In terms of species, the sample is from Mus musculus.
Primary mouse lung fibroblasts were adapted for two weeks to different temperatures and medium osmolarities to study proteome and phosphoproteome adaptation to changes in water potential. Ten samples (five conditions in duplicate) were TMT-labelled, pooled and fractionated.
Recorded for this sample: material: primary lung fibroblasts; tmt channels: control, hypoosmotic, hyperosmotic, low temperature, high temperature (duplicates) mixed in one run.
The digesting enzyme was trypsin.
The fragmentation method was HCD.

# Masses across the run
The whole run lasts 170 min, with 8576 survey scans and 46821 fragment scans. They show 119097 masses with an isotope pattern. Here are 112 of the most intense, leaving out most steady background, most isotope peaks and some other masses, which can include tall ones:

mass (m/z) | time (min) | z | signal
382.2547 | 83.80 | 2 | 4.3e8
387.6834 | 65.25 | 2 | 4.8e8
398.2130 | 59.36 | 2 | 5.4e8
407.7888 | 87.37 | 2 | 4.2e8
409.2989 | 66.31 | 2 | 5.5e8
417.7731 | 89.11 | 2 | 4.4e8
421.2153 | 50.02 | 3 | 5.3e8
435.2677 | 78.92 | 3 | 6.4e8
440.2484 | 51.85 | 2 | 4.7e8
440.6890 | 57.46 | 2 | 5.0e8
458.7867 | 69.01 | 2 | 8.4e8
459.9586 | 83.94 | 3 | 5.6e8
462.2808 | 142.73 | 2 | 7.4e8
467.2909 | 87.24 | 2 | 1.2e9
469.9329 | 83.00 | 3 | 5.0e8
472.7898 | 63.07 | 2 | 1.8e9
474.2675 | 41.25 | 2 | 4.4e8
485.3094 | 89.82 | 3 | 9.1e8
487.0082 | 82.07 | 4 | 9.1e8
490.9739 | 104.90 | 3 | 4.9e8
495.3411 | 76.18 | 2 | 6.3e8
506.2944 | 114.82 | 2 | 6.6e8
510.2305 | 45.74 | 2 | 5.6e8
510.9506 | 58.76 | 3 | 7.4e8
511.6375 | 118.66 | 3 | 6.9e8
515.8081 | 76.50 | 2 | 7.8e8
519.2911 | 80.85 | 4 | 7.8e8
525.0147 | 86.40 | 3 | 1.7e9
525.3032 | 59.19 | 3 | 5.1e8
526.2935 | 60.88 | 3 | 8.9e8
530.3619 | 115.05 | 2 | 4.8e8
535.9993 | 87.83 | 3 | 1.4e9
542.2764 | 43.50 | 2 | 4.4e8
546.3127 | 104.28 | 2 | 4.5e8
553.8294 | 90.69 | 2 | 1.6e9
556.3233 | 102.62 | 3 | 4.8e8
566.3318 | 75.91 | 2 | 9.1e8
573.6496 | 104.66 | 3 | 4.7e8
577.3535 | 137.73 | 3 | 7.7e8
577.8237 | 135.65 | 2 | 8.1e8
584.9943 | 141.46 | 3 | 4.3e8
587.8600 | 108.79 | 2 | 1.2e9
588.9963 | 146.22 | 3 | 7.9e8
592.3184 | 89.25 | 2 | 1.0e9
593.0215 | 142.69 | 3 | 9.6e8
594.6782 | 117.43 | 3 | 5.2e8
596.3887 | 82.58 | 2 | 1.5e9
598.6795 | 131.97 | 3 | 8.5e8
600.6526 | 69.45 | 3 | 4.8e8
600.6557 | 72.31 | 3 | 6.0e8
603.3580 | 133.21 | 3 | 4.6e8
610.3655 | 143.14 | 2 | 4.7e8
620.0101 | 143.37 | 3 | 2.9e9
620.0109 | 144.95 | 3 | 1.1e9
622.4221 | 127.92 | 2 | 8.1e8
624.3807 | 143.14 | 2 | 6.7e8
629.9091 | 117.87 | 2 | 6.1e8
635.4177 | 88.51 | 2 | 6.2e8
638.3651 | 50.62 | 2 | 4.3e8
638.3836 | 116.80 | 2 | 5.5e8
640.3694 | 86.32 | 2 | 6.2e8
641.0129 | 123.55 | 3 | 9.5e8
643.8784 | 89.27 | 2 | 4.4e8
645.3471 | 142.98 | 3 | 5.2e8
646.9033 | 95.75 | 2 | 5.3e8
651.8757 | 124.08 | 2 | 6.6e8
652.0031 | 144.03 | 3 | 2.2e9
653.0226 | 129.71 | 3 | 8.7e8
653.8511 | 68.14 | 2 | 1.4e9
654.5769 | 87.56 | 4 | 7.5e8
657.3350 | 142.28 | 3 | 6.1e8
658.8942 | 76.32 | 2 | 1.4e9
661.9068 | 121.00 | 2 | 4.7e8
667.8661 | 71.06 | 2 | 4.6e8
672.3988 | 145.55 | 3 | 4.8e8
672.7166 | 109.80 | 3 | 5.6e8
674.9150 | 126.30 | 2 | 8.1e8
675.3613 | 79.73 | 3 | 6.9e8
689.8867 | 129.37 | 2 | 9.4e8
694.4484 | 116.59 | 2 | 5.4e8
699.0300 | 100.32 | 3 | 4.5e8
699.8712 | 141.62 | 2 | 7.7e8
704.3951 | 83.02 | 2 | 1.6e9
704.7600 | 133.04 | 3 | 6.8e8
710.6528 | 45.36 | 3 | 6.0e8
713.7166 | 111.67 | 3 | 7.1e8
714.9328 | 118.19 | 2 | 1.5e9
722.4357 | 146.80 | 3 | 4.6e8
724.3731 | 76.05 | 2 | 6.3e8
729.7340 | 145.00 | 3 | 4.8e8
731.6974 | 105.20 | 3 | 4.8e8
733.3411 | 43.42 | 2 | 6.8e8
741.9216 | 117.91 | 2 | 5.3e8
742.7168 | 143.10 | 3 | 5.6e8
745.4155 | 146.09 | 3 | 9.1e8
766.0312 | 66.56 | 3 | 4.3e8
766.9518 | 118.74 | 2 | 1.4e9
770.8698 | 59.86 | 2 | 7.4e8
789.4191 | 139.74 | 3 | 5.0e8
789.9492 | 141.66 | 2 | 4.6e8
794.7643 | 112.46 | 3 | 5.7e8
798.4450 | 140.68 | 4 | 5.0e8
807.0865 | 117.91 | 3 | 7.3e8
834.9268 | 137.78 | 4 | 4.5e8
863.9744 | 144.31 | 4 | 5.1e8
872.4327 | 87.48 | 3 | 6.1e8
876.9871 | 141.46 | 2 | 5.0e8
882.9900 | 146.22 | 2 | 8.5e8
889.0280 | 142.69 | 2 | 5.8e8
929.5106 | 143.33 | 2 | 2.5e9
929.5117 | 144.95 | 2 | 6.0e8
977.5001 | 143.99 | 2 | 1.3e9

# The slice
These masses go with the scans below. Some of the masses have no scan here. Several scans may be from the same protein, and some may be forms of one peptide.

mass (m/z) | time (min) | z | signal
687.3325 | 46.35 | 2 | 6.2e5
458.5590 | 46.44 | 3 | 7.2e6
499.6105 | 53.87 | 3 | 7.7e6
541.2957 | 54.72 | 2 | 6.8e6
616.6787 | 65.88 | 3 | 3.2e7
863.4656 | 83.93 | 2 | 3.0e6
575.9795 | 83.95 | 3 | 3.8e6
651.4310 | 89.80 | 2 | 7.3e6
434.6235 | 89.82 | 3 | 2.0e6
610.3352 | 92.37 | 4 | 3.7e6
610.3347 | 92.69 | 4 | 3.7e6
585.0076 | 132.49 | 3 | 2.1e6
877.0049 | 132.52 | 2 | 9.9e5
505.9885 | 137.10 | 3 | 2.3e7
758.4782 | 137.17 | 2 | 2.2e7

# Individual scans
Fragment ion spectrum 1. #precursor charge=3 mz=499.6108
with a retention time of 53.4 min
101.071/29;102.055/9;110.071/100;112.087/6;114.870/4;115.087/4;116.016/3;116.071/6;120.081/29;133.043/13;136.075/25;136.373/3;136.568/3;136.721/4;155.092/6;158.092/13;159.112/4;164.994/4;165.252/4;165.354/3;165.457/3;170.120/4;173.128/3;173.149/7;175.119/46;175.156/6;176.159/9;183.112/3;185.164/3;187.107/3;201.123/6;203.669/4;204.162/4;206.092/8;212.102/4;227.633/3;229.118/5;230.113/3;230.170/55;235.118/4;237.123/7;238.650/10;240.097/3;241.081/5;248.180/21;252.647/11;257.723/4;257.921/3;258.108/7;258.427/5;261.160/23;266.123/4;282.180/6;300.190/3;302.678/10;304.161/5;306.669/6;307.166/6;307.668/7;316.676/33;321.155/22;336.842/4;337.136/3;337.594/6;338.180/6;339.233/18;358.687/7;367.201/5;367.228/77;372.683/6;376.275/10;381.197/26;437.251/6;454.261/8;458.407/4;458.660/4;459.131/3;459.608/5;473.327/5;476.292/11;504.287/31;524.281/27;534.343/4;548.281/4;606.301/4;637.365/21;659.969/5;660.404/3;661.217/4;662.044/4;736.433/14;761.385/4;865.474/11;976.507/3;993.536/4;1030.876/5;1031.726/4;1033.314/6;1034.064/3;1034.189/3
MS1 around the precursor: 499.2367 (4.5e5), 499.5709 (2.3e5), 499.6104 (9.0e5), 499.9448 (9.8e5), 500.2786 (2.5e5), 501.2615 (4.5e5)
Explained peaks: 101.071 is imm Q, 102.055 is imm E, 110.071 is imm H, 112.087 is imm R-NH3, 136.075 is imm Y, 158.092 is y1-NH3, 159.112 is internal SV-CO, 173.128 is internal IS-CO, 175.119 is y1, 183.112 is internal IS-H2O, 187.107 is internal SV, 201.123 is internal IS, 229.118 is internal EV, 230.113 is internal QE-CO, 230.170 is cleaved tag, 240.097 is internal QE-H2O, 252.647 is b2++, 258.108 is internal QE, 266.123 is internal HQ, 282.180 is internal VIS-H2O, 300.190 is internal VIS, 307.668 is b3-H2O++, 316.676 is b3++, 321.155 is y2-NH3, 338.180 is y2, 339.233 is a1, 367.228 is b1, 372.683 is b4-NH3++, 381.197 is b4++, 437.251 is y3, 476.292 is a2, 504.287 is b2, 524.281 is y4, 637.365 is y5, 736.433 is y6, 761.385 is b4, 865.474 is y7, 976.507 is y8-NH3, 993.536 is y8
Best match: (tmt)-HHQEVISVYR (near certain)
Source protein: Ankycorbin (Rai14, Q9EP71)

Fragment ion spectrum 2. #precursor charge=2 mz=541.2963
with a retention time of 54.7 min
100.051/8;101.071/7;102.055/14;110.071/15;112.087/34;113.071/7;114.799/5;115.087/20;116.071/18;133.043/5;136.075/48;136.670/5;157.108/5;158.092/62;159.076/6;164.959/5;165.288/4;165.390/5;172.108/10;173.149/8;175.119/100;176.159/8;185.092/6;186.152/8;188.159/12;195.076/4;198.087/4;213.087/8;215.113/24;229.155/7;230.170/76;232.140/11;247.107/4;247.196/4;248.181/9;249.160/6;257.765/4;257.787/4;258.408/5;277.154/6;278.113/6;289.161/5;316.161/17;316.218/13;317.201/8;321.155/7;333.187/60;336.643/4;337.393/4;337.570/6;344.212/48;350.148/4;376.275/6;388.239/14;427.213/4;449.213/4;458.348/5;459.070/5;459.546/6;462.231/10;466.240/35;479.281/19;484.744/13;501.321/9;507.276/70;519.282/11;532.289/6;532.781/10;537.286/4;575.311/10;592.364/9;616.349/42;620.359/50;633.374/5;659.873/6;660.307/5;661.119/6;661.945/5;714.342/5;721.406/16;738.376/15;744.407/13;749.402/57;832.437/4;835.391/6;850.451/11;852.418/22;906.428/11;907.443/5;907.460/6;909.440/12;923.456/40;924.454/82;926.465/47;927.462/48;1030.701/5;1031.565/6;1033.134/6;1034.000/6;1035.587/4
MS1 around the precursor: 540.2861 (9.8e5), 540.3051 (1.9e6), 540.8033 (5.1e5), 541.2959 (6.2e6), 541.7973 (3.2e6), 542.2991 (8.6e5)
Explained peaks: 102.055 is imm E, 112.087 is imm R-NH3, 136.075 is imm Y, 157.108 is y1-H2O, 158.092 is y1-NH3, 159.076 is internal TG, 175.119 is y1, 215.113 is y2-NH3, 230.170 is cleaved tag, 232.140 is y2, 249.160 is internal YL-CO, 277.154 is internal YL, 316.161 is y3-NH3, 316.218 is a1, 333.187 is y3, 344.212 is b1, 462.231 is y4, 479.281 is a2, 507.276 is b2, 532.289 is precursor-H2O++, 532.781 is precursor-NH3++, 575.311 is y5, 592.364 is a3, 620.359 is b3, 721.406 is a4, 738.376 is y6, 749.402 is b4, 832.437 is b5-H2O, 850.451 is b5
Best match: (tmt)-NYLETGR (near certain)
Source protein: Adenosine 3'-phospho 5'-phosphosulfate transporter 1 (Slc35b2, Q91ZN5)

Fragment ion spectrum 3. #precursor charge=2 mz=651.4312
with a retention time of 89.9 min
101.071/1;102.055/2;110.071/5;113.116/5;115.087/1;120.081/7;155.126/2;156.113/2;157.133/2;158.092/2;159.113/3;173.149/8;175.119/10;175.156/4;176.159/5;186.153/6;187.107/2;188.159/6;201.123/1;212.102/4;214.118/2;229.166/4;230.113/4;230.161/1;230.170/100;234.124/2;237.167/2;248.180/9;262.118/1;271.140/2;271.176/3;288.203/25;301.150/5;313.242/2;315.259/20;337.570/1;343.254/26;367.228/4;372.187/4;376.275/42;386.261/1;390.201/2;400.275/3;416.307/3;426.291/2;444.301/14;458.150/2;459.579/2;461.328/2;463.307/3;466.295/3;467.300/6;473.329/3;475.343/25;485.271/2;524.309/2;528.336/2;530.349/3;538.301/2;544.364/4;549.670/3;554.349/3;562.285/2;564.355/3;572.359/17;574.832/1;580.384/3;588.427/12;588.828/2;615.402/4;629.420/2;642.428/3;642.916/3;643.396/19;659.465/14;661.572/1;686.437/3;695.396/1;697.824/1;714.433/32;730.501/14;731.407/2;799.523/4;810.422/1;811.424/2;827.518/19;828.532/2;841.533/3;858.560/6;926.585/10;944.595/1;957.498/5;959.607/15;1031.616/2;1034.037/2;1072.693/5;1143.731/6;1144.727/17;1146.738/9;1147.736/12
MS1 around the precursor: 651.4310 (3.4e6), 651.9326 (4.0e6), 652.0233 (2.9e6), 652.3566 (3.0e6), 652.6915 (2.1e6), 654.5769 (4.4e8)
Explained peaks: 101.071 is imm Q, 212.102 is internal TQ-H2O, 230.113 is internal TQ, 230.170 is cleaved tag, 271.140 is internal QAA, 301.150 is internal TQA, 315.259 is a1, 343.254 is b1, 372.187 is internal TQAA, 376.275 is y1, 416.307 is a2, 426.291 is b2-H2O, 444.301 is b2, 475.343 is y2, 544.364 is a3, 554.349 is b3-H2O, 572.359 is b3, 588.427 is y3, 615.402 is a4, 642.428 is precursor-H2O++, 642.916 is precursor-NH3++, 643.396 is b4, 659.465 is y4, 686.437 is a5, 714.433 is b5, 730.501 is y5, 799.523 is a6, 827.518 is b6, 841.533 is y6-NH3, 858.560 is y6, 926.585 is b7, 959.607 is y7
Best match: (tmt)-LTQAAIVK(tmt) (near certain)
Source protein: Peptidyl-prolyl cis-trans isomerase FKBP5 (Fkbp5, Q64378)

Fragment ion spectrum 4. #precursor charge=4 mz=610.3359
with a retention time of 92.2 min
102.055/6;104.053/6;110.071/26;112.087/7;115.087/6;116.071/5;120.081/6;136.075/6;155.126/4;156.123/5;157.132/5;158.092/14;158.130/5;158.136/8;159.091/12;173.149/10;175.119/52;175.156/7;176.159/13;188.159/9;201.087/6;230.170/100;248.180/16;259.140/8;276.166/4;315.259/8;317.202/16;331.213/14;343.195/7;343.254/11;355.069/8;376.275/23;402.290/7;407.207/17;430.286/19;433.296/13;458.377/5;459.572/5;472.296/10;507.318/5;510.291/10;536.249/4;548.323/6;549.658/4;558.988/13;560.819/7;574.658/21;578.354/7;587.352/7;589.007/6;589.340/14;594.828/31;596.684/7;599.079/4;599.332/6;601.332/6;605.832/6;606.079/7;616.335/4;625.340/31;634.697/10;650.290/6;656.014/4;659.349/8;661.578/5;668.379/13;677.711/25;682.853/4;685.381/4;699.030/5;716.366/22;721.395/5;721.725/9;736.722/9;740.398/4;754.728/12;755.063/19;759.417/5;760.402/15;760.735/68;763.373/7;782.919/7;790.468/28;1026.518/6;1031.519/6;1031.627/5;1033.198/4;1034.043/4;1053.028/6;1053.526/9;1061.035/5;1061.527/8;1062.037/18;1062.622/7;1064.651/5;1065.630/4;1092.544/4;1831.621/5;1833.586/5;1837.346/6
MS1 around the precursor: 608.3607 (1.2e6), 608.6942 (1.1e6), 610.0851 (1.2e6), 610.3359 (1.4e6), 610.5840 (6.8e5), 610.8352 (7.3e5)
Explained peaks: 102.055 is imm E, 104.053 is imm M, 112.087 is imm R-NH3, 158.092 is y1-NH3, 175.119 is y1, 230.170 is cleaved tag, 259.140 is y2-NH3, 276.166 is y2, 315.259 is a1, 343.254 is b1, 407.207 is y3, 472.296 is b2, 536.249 is y4, 558.988 is b8+++, 560.819 is y7++, 574.658 is y10+++, 594.828 is b6++, 596.684 is b9+++, 605.832 is precursor-NH3++++, 606.079 is precursor-NH3++++ iso1, 616.335 is y8-H2O++, 625.340 is y8++, 634.697 is b10+++, 650.290 is y5, 656.014 is y12+++, 659.349 is b7++, 677.711 is b11+++, 682.853 is y9++, 699.030 is y13+++, 716.366 is b4, 721.395 is b12+++, 721.725 is b12+++ iso1, 763.373 is y6
Best match: (tmt)-LEEDK(tmt)DEK(tmt)INEMTR selected as M+1 (near certain)
Source protein: Ankycorbin (Rai14, Q9EP71)

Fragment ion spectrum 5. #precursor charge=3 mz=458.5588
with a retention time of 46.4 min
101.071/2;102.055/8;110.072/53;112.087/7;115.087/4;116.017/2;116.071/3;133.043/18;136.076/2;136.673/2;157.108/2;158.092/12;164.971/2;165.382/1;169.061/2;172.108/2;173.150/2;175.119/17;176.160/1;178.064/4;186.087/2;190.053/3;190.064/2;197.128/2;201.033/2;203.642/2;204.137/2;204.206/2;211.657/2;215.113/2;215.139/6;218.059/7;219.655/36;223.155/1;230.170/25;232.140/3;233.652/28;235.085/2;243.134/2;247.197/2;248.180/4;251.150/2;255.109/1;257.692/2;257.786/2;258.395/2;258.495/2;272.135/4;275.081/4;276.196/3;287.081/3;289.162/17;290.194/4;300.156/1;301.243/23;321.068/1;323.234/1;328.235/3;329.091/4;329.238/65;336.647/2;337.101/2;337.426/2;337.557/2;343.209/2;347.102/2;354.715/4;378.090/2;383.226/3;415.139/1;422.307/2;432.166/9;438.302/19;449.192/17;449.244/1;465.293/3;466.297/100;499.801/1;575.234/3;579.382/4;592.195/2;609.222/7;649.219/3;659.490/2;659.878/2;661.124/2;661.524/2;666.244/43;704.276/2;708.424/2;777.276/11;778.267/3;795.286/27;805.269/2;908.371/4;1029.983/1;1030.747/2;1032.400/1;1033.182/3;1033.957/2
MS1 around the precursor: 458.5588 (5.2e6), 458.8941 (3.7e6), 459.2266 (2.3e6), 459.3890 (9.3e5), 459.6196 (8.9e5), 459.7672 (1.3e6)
Explained peaks: 102.055 is imm E, 110.072 is imm H, 112.087 is imm R-NH3, 133.043 is imm C(cam), 157.108 is y1-H2O, 158.092 is y1-NH3, 175.119 is y1, 190.064 is internal GC(cam)-CO, 215.113 is y2-NH3, 215.139 is internal LE-CO, 218.059 is internal GC(cam), 223.155 is internal HL-CO, 230.170 is cleaved tag, 232.140 is y2, 233.652 is b2++, 243.134 is internal LE, 251.150 is internal HL, 272.135 is y3-NH3, 275.081 is internal C(cam)GG, 289.162 is y3, 290.194 is b3++, 300.156 is internal LEG, 301.243 is a1, 321.068 is internal C(cam)C(cam), 329.091 is internal EGC(cam)-H2O, 329.238 is b1, 347.102 is internal EGC(cam), 354.715 is b4++, 378.090 is internal GC(cam)C(cam), 383.226 is b5++, 432.166 is y4-NH3, 438.302 is a2, 449.192 is y4, 466.297 is b2, 579.382 is b3, 592.195 is y5-NH3, 609.222 is y5, 649.219 is y6-NH3, 666.244 is y6, 708.424 is b4, 777.276 is y7-H2O, 778.267 is y7-NH3, 795.286 is y7, 908.371 is y8
Best match: (tmt)-VHLEGC(cam)C(cam)GGR (near certain)
Source protein: Peptidyl-prolyl cis-trans isomerase FKBP5 (Fkbp5, Q64378)

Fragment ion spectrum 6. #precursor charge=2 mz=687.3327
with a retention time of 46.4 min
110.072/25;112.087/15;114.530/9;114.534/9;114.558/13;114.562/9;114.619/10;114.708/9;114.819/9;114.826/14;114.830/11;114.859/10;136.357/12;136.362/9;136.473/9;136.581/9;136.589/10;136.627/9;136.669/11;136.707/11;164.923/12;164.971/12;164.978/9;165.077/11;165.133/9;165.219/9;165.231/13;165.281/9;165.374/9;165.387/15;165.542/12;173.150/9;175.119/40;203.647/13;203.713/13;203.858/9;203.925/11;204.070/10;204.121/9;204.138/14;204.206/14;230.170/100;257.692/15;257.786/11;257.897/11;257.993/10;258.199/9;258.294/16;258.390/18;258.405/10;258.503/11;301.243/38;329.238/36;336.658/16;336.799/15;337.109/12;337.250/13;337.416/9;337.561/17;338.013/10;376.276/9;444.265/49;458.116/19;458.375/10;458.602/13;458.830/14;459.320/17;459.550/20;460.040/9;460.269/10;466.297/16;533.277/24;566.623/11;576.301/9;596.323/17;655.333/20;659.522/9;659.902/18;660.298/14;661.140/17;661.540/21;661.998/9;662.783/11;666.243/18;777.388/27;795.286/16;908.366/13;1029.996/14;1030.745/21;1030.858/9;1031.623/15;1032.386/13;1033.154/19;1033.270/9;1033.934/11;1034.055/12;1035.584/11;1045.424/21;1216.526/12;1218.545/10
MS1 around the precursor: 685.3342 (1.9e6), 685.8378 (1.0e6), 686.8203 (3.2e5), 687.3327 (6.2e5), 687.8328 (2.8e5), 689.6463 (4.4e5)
The same neutral mass as scan 5, in a different charge state and at about the same time. The peaks in common include scan 5's b1, b2, y1, y6, y7 and y8.
Explained peaks: 110.072 is imm H, 112.087 is imm R-NH3, 175.119 is y1, 230.170 is cleaved tag, 301.243 is a1, 329.238 is b1, 466.297 is b2, 666.243 is y6, 795.286 is y7, 908.366 is y8, 1045.424 is y9
Best match: (tmt)-VHLEGC(cam)C(cam)GGR (near certain)
Source protein: Peptidyl-prolyl cis-trans isomerase FKBP5 (Fkbp5, Q64378)

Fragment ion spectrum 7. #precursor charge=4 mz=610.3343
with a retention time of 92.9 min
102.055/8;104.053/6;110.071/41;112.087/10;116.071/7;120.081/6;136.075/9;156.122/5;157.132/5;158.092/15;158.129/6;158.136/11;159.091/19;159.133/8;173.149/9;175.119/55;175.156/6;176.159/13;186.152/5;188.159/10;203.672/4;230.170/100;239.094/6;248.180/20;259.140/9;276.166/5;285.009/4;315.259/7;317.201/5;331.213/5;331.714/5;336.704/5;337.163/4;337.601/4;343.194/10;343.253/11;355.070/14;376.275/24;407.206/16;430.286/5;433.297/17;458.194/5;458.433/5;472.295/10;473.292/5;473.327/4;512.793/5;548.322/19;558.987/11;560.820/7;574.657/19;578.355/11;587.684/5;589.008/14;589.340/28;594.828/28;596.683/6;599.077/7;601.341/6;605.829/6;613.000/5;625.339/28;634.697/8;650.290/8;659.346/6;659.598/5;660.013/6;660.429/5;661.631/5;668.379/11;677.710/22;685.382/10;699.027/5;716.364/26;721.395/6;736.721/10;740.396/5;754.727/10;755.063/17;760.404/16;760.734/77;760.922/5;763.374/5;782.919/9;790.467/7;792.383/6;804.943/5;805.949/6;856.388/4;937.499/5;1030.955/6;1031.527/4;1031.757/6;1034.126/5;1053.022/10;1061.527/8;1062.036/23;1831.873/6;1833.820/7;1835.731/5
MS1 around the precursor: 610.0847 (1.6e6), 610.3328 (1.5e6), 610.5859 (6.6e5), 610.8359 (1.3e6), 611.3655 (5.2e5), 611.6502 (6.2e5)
Explained peaks: 102.055 is imm E, 104.053 is imm M, 112.087 is imm R-NH3, 158.092 is y1-NH3, 175.119 is y1, 230.170 is cleaved tag, 259.140 is y2-NH3, 276.166 is y2, 315.259 is a1, 343.253 is b1, 407.206 is y3, 472.295 is b2, 558.987 is b8+++, 560.820 is y7++, 574.657 is y10+++, 594.828 is b6++, 596.683 is b9+++, 601.341 is b3, 605.829 is precursor-NH3++++, 613.000 is y11+++, 625.339 is y8++, 634.697 is b10+++, 650.290 is y5, 659.346 is b7++, 677.710 is b11+++, 699.027 is y13+++, 716.364 is b4, 721.395 is b12+++, 763.374 is y6
Best match: (tmt)-LEEDK(tmt)DEK(tmt)INEMTR selected as M+1 (near certain)
Source protein: Ankycorbin (Rai14, Q9EP71)

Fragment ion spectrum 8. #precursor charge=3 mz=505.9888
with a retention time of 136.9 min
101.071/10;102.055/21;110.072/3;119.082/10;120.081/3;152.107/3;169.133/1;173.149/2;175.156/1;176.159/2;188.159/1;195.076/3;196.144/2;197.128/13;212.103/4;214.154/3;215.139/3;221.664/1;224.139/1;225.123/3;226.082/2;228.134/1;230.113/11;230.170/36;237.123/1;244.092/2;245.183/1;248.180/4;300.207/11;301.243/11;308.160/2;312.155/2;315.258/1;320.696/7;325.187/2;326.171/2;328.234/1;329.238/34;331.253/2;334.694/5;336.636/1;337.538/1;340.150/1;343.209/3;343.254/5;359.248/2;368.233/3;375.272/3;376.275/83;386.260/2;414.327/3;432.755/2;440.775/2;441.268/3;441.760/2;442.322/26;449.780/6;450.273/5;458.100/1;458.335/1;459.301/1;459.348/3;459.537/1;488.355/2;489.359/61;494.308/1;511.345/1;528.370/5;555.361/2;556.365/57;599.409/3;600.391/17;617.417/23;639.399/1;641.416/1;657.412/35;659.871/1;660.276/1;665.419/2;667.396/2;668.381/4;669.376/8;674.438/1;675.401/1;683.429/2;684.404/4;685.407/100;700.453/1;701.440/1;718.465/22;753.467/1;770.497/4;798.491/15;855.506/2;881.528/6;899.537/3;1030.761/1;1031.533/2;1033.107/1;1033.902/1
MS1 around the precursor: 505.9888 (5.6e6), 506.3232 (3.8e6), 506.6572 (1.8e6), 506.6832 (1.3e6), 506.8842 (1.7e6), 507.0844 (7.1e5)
Explained peaks: 101.071 is imm Q, 102.055 is imm E, 197.128 is internal LT-H2O, 212.103 is internal TQ-H2O, 215.139 is internal LT, 226.082 is internal NE-H2O, 228.134 is internal LN, 230.113 is internal TQ, 230.170 is cleaved tag, 244.092 is internal NE, 245.183 is y2++, 301.243 is a1, 329.238 is b1, 359.248 is y1-NH3, 376.275 is y1, 414.327 is a2, 442.322 is b2, 489.359 is y2, 528.370 is a3, 556.365 is b3, 599.409 is y3-H2O, 600.391 is y3-NH3, 617.417 is y3, 657.412 is a4, 667.396 is b4-H2O, 668.381 is b4-NH3, 685.407 is b4, 700.453 is y4-H2O, 701.440 is y4-NH3, 718.465 is y4, 770.497 is a5, 798.491 is b5, 881.528 is b6-H2O, 899.537 is b6
Best match: (tmt)-VLNELTQLK(tmt) (near certain)
Source protein: Ankycorbin (Rai14, Q9EP71)

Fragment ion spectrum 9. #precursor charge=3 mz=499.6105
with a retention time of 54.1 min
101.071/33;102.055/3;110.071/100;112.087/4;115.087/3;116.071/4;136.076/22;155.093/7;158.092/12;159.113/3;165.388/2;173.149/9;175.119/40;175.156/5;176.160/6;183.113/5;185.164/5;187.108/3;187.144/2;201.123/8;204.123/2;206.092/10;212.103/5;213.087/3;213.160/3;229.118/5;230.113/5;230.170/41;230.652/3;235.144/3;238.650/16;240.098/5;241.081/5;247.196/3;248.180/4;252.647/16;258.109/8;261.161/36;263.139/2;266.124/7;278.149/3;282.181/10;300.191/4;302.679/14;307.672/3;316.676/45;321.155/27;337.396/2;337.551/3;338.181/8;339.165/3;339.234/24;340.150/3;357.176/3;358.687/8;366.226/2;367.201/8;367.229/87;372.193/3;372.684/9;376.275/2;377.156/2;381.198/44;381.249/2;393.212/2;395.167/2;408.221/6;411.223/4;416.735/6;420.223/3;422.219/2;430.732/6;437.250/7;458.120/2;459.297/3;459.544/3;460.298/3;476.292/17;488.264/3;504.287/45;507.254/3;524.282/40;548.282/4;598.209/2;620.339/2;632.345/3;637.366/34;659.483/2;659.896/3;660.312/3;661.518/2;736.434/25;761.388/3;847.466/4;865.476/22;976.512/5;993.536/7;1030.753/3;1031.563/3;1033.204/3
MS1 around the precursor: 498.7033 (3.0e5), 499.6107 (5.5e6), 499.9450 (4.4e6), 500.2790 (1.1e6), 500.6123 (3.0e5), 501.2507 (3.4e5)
Same precursor as scan 1. The peaks in common include that scan's y1, y2, y3, y4, y5, y6, y7 and y8.
Explained peaks: 101.071 is imm Q, 102.055 is imm E, 110.071 is imm H, 112.087 is imm R-NH3, 136.076 is imm Y, 158.092 is y1-NH3, 159.113 is internal SV-CO, 175.119 is y1, 183.113 is internal IS-H2O, 185.164 is internal VI-CO, 187.108 is internal SV, 201.123 is internal IS, 213.160 is internal VI, 229.118 is internal EV, 230.113 is internal QE-CO, 230.170 is cleaved tag, 235.144 is internal VY-CO, 240.098 is internal QE-H2O, 252.647 is b2++, 258.109 is internal QE, 263.139 is internal VY, 266.124 is internal HQ, 282.181 is internal VIS-H2O, 300.191 is internal VIS, 307.672 is b3-H2O++, 316.676 is b3++, 321.155 is y2-NH3, 338.181 is y2, 339.165 is internal QEV-H2O, 339.234 is a1, 357.176 is internal QEV, 367.229 is b1, 372.193 is b4-H2O++, 372.684 is b4-NH3++, 377.156 is internal HQE-H2O, 381.198 is b4++, 395.167 is internal HQE, 420.223 is y3-NH3, 422.219 is b5-NH3++, 430.732 is b5++, 437.250 is y3, 476.292 is a2, 488.264 is y8-H2O++, 504.287 is b2, 507.254 is y4-NH3, 524.282 is y4, 620.339 is y5-NH3, 632.345 is b3, 637.366 is y5, 736.434 is y6, 761.388 is b4, 847.466 is y7-H2O, 865.476 is y7, 976.512 is y8-NH3, 993.536 is y8
Best match: (tmt)-HHQEVISVYR (near certain)
Source protein: Ankycorbin (Rai14, Q9EP71)

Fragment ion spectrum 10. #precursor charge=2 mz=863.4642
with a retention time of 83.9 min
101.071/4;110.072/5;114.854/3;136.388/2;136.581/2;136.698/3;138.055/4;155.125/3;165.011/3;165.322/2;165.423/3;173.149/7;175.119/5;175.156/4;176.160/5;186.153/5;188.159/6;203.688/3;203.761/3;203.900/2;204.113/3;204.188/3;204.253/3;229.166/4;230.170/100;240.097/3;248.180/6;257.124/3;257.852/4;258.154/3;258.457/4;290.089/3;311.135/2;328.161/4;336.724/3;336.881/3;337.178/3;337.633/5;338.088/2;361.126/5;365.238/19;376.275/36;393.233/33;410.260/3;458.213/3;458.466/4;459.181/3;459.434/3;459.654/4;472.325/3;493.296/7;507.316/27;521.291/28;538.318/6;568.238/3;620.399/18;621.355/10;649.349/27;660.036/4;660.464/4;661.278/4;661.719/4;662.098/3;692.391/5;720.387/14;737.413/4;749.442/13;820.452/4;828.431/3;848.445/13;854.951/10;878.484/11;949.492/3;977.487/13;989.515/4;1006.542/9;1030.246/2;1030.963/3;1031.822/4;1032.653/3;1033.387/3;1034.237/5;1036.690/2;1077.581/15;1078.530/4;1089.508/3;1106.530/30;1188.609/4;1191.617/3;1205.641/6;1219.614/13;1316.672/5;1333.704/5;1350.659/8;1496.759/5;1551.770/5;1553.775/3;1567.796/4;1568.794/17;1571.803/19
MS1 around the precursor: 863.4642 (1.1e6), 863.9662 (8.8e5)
Explained peaks: 101.071 is imm Q, 230.170 is cleaved tag, 257.124 is internal QQ, 328.161 is internal QQA, 365.238 is a1, 376.275 is y1, 393.233 is b1, 493.296 is a2, 507.316 is y2, 521.291 is b2, 620.399 is y3, 621.355 is a3, 649.349 is b3, 692.391 is a4, 720.387 is b4, 749.442 is y4, 820.452 is a5, 848.445 is b5, 854.951 is precursor-NH3++, 878.484 is y5, 949.492 is a6, 977.487 is b6, 989.515 is y6-NH3, 1006.542 is y6, 1077.581 is y7, 1078.530 is a7, 1089.508 is b7-NH3, 1106.530 is b7, 1188.609 is y8-NH3, 1191.617 is a8, 1205.641 is y8, 1219.614 is b8, 1316.672 is y9-NH3, 1333.704 is y9, 1350.659 is b9
Best match: (tmt)-YQQAQEEIMK(tmt) (near certain)
Source protein: Ankycorbin (Rai14, Q9EP71)

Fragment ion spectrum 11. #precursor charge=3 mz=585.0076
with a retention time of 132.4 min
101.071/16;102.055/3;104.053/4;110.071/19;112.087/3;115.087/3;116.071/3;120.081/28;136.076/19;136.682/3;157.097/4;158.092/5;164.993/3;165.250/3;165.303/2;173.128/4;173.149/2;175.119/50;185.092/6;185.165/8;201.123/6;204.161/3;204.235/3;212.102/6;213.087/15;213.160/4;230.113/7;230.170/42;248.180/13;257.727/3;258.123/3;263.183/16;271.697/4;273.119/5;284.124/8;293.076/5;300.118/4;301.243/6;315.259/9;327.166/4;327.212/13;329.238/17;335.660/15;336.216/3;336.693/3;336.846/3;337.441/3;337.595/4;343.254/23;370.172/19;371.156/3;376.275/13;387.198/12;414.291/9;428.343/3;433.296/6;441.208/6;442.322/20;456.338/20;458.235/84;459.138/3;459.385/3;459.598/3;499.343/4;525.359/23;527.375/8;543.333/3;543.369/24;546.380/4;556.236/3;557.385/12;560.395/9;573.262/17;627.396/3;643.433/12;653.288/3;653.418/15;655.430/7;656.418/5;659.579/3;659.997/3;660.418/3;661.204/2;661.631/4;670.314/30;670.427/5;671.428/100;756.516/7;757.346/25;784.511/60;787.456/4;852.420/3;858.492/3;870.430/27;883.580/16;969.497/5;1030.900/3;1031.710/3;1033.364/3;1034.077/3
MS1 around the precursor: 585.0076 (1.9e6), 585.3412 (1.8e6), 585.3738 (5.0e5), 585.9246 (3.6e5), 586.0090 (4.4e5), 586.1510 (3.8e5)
Explained peaks: 101.071 is imm Q, 112.087 is imm R-NH3, 157.097 is internal SP-CO, 158.092 is y1-NH3, 173.128 is internal LS-CO, 175.119 is y1, 185.092 is internal SP, 185.165 is internal LV-CO, 201.123 is internal LS, 212.102 is internal TQ-H2O, 213.087 is internal PD, 213.160 is internal LV, 230.113 is internal TQ, 230.170 is cleaved tag, 273.119 is y2-NH3, 284.124 is internal PDA, 300.118 is internal SPD, 301.243 is a1, 329.238 is b1, 335.660 is y6++, 370.172 is y3-NH3, 371.156 is internal SPDA, 387.198 is y3, 441.208 is y4-NH3, 442.322 is b2, 458.235 is y4, 525.359 is b3-H2O, 543.369 is b3, 556.236 is y5-NH3, 573.262 is y5, 643.433 is a4, 653.288 is y6-NH3, 653.418 is b4-H2O, 670.314 is y6, 671.428 is b4, 756.516 is a5, 757.346 is y7, 784.511 is b5, 852.420 is y8-H2O, 870.430 is y8, 883.580 is b6, 969.497 is y9
Best match: (tmt)-VLTQLVLSPDAPDR (near certain)
Source protein: RNA polymerase II subunit A C-terminal domain phosphatase (Ctdp1, Q7TSG2)

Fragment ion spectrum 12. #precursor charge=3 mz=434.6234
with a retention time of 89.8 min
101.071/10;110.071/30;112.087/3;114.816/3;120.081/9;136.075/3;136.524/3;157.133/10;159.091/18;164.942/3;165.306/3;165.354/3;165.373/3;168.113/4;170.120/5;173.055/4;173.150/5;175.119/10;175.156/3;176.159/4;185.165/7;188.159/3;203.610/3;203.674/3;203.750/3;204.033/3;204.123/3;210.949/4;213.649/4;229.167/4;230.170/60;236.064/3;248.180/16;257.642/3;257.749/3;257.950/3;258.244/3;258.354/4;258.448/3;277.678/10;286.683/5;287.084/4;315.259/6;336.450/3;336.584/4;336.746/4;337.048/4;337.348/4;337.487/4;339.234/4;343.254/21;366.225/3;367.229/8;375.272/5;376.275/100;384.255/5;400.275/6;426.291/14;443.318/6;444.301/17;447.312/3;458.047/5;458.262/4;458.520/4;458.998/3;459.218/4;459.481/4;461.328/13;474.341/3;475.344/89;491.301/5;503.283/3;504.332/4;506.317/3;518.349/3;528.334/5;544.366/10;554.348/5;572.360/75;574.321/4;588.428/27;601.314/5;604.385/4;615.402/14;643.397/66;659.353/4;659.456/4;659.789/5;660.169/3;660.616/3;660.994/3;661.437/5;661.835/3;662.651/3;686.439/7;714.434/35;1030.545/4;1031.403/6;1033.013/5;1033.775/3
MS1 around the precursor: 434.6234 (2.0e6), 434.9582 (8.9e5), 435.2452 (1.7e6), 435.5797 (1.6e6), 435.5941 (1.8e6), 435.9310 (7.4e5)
The same neutral mass as scan 3, at another charge and at about the same time. Shared peaks include scan 3's b1, b2, b3, b4, b5, y1, y2 and y3.
Explained peaks: 101.071 is imm Q, 230.170 is cleaved tag, 315.259 is a1, 343.254 is b1, 376.275 is y1, 426.291 is b2-H2O, 444.301 is b2, 475.344 is y2, 544.366 is a3, 554.348 is b3-H2O, 572.360 is b3, 588.428 is y3, 615.402 is a4, 643.397 is b4, 686.439 is a5, 714.434 is b5
Best match: (tmt)-LTQAAIVK(tmt) (near certain)
Source protein: Peptidyl-prolyl cis-trans isomerase FKBP5 (Fkbp5, Q64378)

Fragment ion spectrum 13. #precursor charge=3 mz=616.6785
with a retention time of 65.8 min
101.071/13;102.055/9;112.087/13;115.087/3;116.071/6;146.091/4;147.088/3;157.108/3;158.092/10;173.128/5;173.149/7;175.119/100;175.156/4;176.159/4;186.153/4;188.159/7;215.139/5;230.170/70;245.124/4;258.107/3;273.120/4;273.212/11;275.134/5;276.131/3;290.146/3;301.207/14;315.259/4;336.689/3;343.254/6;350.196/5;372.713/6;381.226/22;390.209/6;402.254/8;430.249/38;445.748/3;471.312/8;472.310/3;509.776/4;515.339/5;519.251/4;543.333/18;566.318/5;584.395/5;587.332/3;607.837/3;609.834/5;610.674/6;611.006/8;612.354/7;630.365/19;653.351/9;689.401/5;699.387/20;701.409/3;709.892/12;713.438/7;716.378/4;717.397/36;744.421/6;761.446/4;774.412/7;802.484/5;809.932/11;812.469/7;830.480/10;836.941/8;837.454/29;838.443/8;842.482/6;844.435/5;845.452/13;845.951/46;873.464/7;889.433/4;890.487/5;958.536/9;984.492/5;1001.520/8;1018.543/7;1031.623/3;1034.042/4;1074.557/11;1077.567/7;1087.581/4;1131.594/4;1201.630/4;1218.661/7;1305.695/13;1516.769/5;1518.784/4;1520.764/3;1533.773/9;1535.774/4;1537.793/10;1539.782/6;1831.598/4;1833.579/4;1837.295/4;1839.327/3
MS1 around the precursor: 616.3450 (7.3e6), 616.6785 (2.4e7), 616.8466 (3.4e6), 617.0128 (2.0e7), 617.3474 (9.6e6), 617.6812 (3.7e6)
Explained peaks: 101.071 is imm Q, 102.055 is imm E, 112.087 is imm R-NH3, 157.108 is y1-H2O, 158.092 is y1-NH3, 175.119 is y1, 230.170 is cleaved tag, 258.107 is internal QE, 273.120 is y2-NH3, 273.212 is a1, 290.146 is y2, 301.207 is b1, 372.713 is y4-NH3++, 381.226 is y4++, 402.254 is a2, 430.249 is b2, 445.748 is y5++, 472.310 is internal NK(tmt), 509.776 is y6++, 515.339 is a3, 543.333 is b3, 566.318 is y7++, 587.332 is internal NK(tmt)D, 609.834 is y8++, 610.674 is precursor-H2O+++, 611.006 is precursor-NH3+++, 612.354 is b4-H2O, 630.365 is b4, 653.351 is y9++, 689.401 is a5, 699.387 is b5-H2O, 709.892 is y10++, 716.378 is internal ENK(tmt)D, 717.397 is b5, 744.421 is y4-NH3, 761.446 is y4, 774.412 is y11++, 802.484 is a6, 812.469 is b6-H2O, 830.480 is b6, 837.454 is b11++, 873.464 is y5-NH3, 890.487 is y5, 958.536 is b7, 1001.520 is y6-NH3, 1018.543 is y6, 1087.581 is b8, 1201.630 is b9, 1218.661 is y8, 1305.695 is y9
Best match: (tmt)-AEISSIQENK(tmt)DR (near certain)
Source protein: Ankycorbin (Rai14, Q9EP71)
Probably co-isolated: (tmt)-LQLEEQSR [z=2] - 390.209 is y3, 471.312 is b2, 519.251 is y4, 584.395 is b3, 713.438 is b4, 842.482 is b5, 889.433 is y7

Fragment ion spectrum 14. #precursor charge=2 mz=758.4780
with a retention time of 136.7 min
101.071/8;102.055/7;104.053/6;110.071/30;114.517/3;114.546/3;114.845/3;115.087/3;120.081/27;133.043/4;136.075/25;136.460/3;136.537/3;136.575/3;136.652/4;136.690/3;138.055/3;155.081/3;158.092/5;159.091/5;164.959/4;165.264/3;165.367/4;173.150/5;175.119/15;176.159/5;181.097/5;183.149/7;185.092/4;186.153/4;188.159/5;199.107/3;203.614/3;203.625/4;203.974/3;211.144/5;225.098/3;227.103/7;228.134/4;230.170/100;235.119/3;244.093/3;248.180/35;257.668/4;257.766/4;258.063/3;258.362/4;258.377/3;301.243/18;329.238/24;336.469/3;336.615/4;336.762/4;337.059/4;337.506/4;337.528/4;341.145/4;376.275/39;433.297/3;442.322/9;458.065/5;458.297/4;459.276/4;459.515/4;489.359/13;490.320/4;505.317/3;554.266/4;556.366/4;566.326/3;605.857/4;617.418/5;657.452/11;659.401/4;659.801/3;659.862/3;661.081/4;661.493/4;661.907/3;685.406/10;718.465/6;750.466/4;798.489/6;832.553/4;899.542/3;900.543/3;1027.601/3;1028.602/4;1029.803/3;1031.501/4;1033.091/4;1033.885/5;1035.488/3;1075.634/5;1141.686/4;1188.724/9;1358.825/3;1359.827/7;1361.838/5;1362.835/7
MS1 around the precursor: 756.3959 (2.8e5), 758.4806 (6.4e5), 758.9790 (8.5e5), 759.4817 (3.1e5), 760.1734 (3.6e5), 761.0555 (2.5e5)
Same neutral mass as scan 8, at another charge and at about the same time. Shared peaks include that scan's b3, b4, b5, b6, y1, y2, y3 and y4.
Explained peaks: 101.071 is imm Q, 102.055 is imm E, 230.170 is cleaved tag, 301.243 is a1, 329.238 is b1, 376.275 is y1, 442.322 is b2, 489.359 is y2, 556.366 is b3, 617.418 is y3, 685.406 is b4, 718.465 is y4, 798.489 is b5, 899.542 is b6, 900.543 is b6 iso1, 1027.601 is b7, 1028.602 is b7 iso1
Best match: (tmt)-VLNELTQLK(tmt) (near certain)
Source protein: Ankycorbin (Rai14, Q9EP71)

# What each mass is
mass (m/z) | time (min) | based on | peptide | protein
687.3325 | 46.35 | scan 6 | (tmt)-VHLEGC(cam)C(cam)GGR | Fkbp5
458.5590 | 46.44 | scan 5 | (tmt)-VHLEGC(cam)C(cam)GGR | Fkbp5
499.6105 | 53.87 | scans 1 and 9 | (tmt)-HHQEVISVYR | Rai14
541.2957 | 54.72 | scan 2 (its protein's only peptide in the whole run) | (tmt)-NYLETGR | Slc35b2 (rests on one peptide)
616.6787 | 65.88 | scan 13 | (tmt)-AEISSIQENK(tmt)DR | Rai14
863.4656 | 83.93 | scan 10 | (tmt)-YQQAQEEIMK(tmt) | Rai14
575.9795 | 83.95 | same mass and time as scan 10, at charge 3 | (tmt)-YQQAQEEIMK(tmt) | Rai14
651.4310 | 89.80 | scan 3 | (tmt)-LTQAAIVK(tmt) | Fkbp5
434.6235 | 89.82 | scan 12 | (tmt)-LTQAAIVK(tmt) | Fkbp5
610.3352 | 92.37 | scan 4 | (tmt)-LEEDK(tmt)DEK(tmt)INEMTR selected as M+1 | Rai14
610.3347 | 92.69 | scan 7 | (tmt)-LEEDK(tmt)DEK(tmt)INEMTR selected as M+1 | Rai14
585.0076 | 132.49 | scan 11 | (tmt)-VLTQLVLSPDAPDR | Ctdp1
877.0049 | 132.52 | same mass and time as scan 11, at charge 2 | (tmt)-VLTQLVLSPDAPDR | Ctdp1
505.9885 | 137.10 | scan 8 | (tmt)-VLNELTQLK(tmt) | Rai14
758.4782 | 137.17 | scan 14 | (tmt)-VLNELTQLK(tmt) | Rai14

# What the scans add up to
- Scans 1, 4, 7, 8, 9, 10, 13 and 14: 5 peptides of Ankycorbin (Rai14, Q9EP71). These scans cover residues 314-325, 601-610, 708-716, 875-888 and 937-946 of its 979 residues.
- Scans 3, 5, 6 and 12: 2 peptides of Peptidyl-prolyl cis-trans isomerase FKBP5 (Fkbp5, Q64378). These scans cover residues 170-179 and 265-272 of its 456 residues.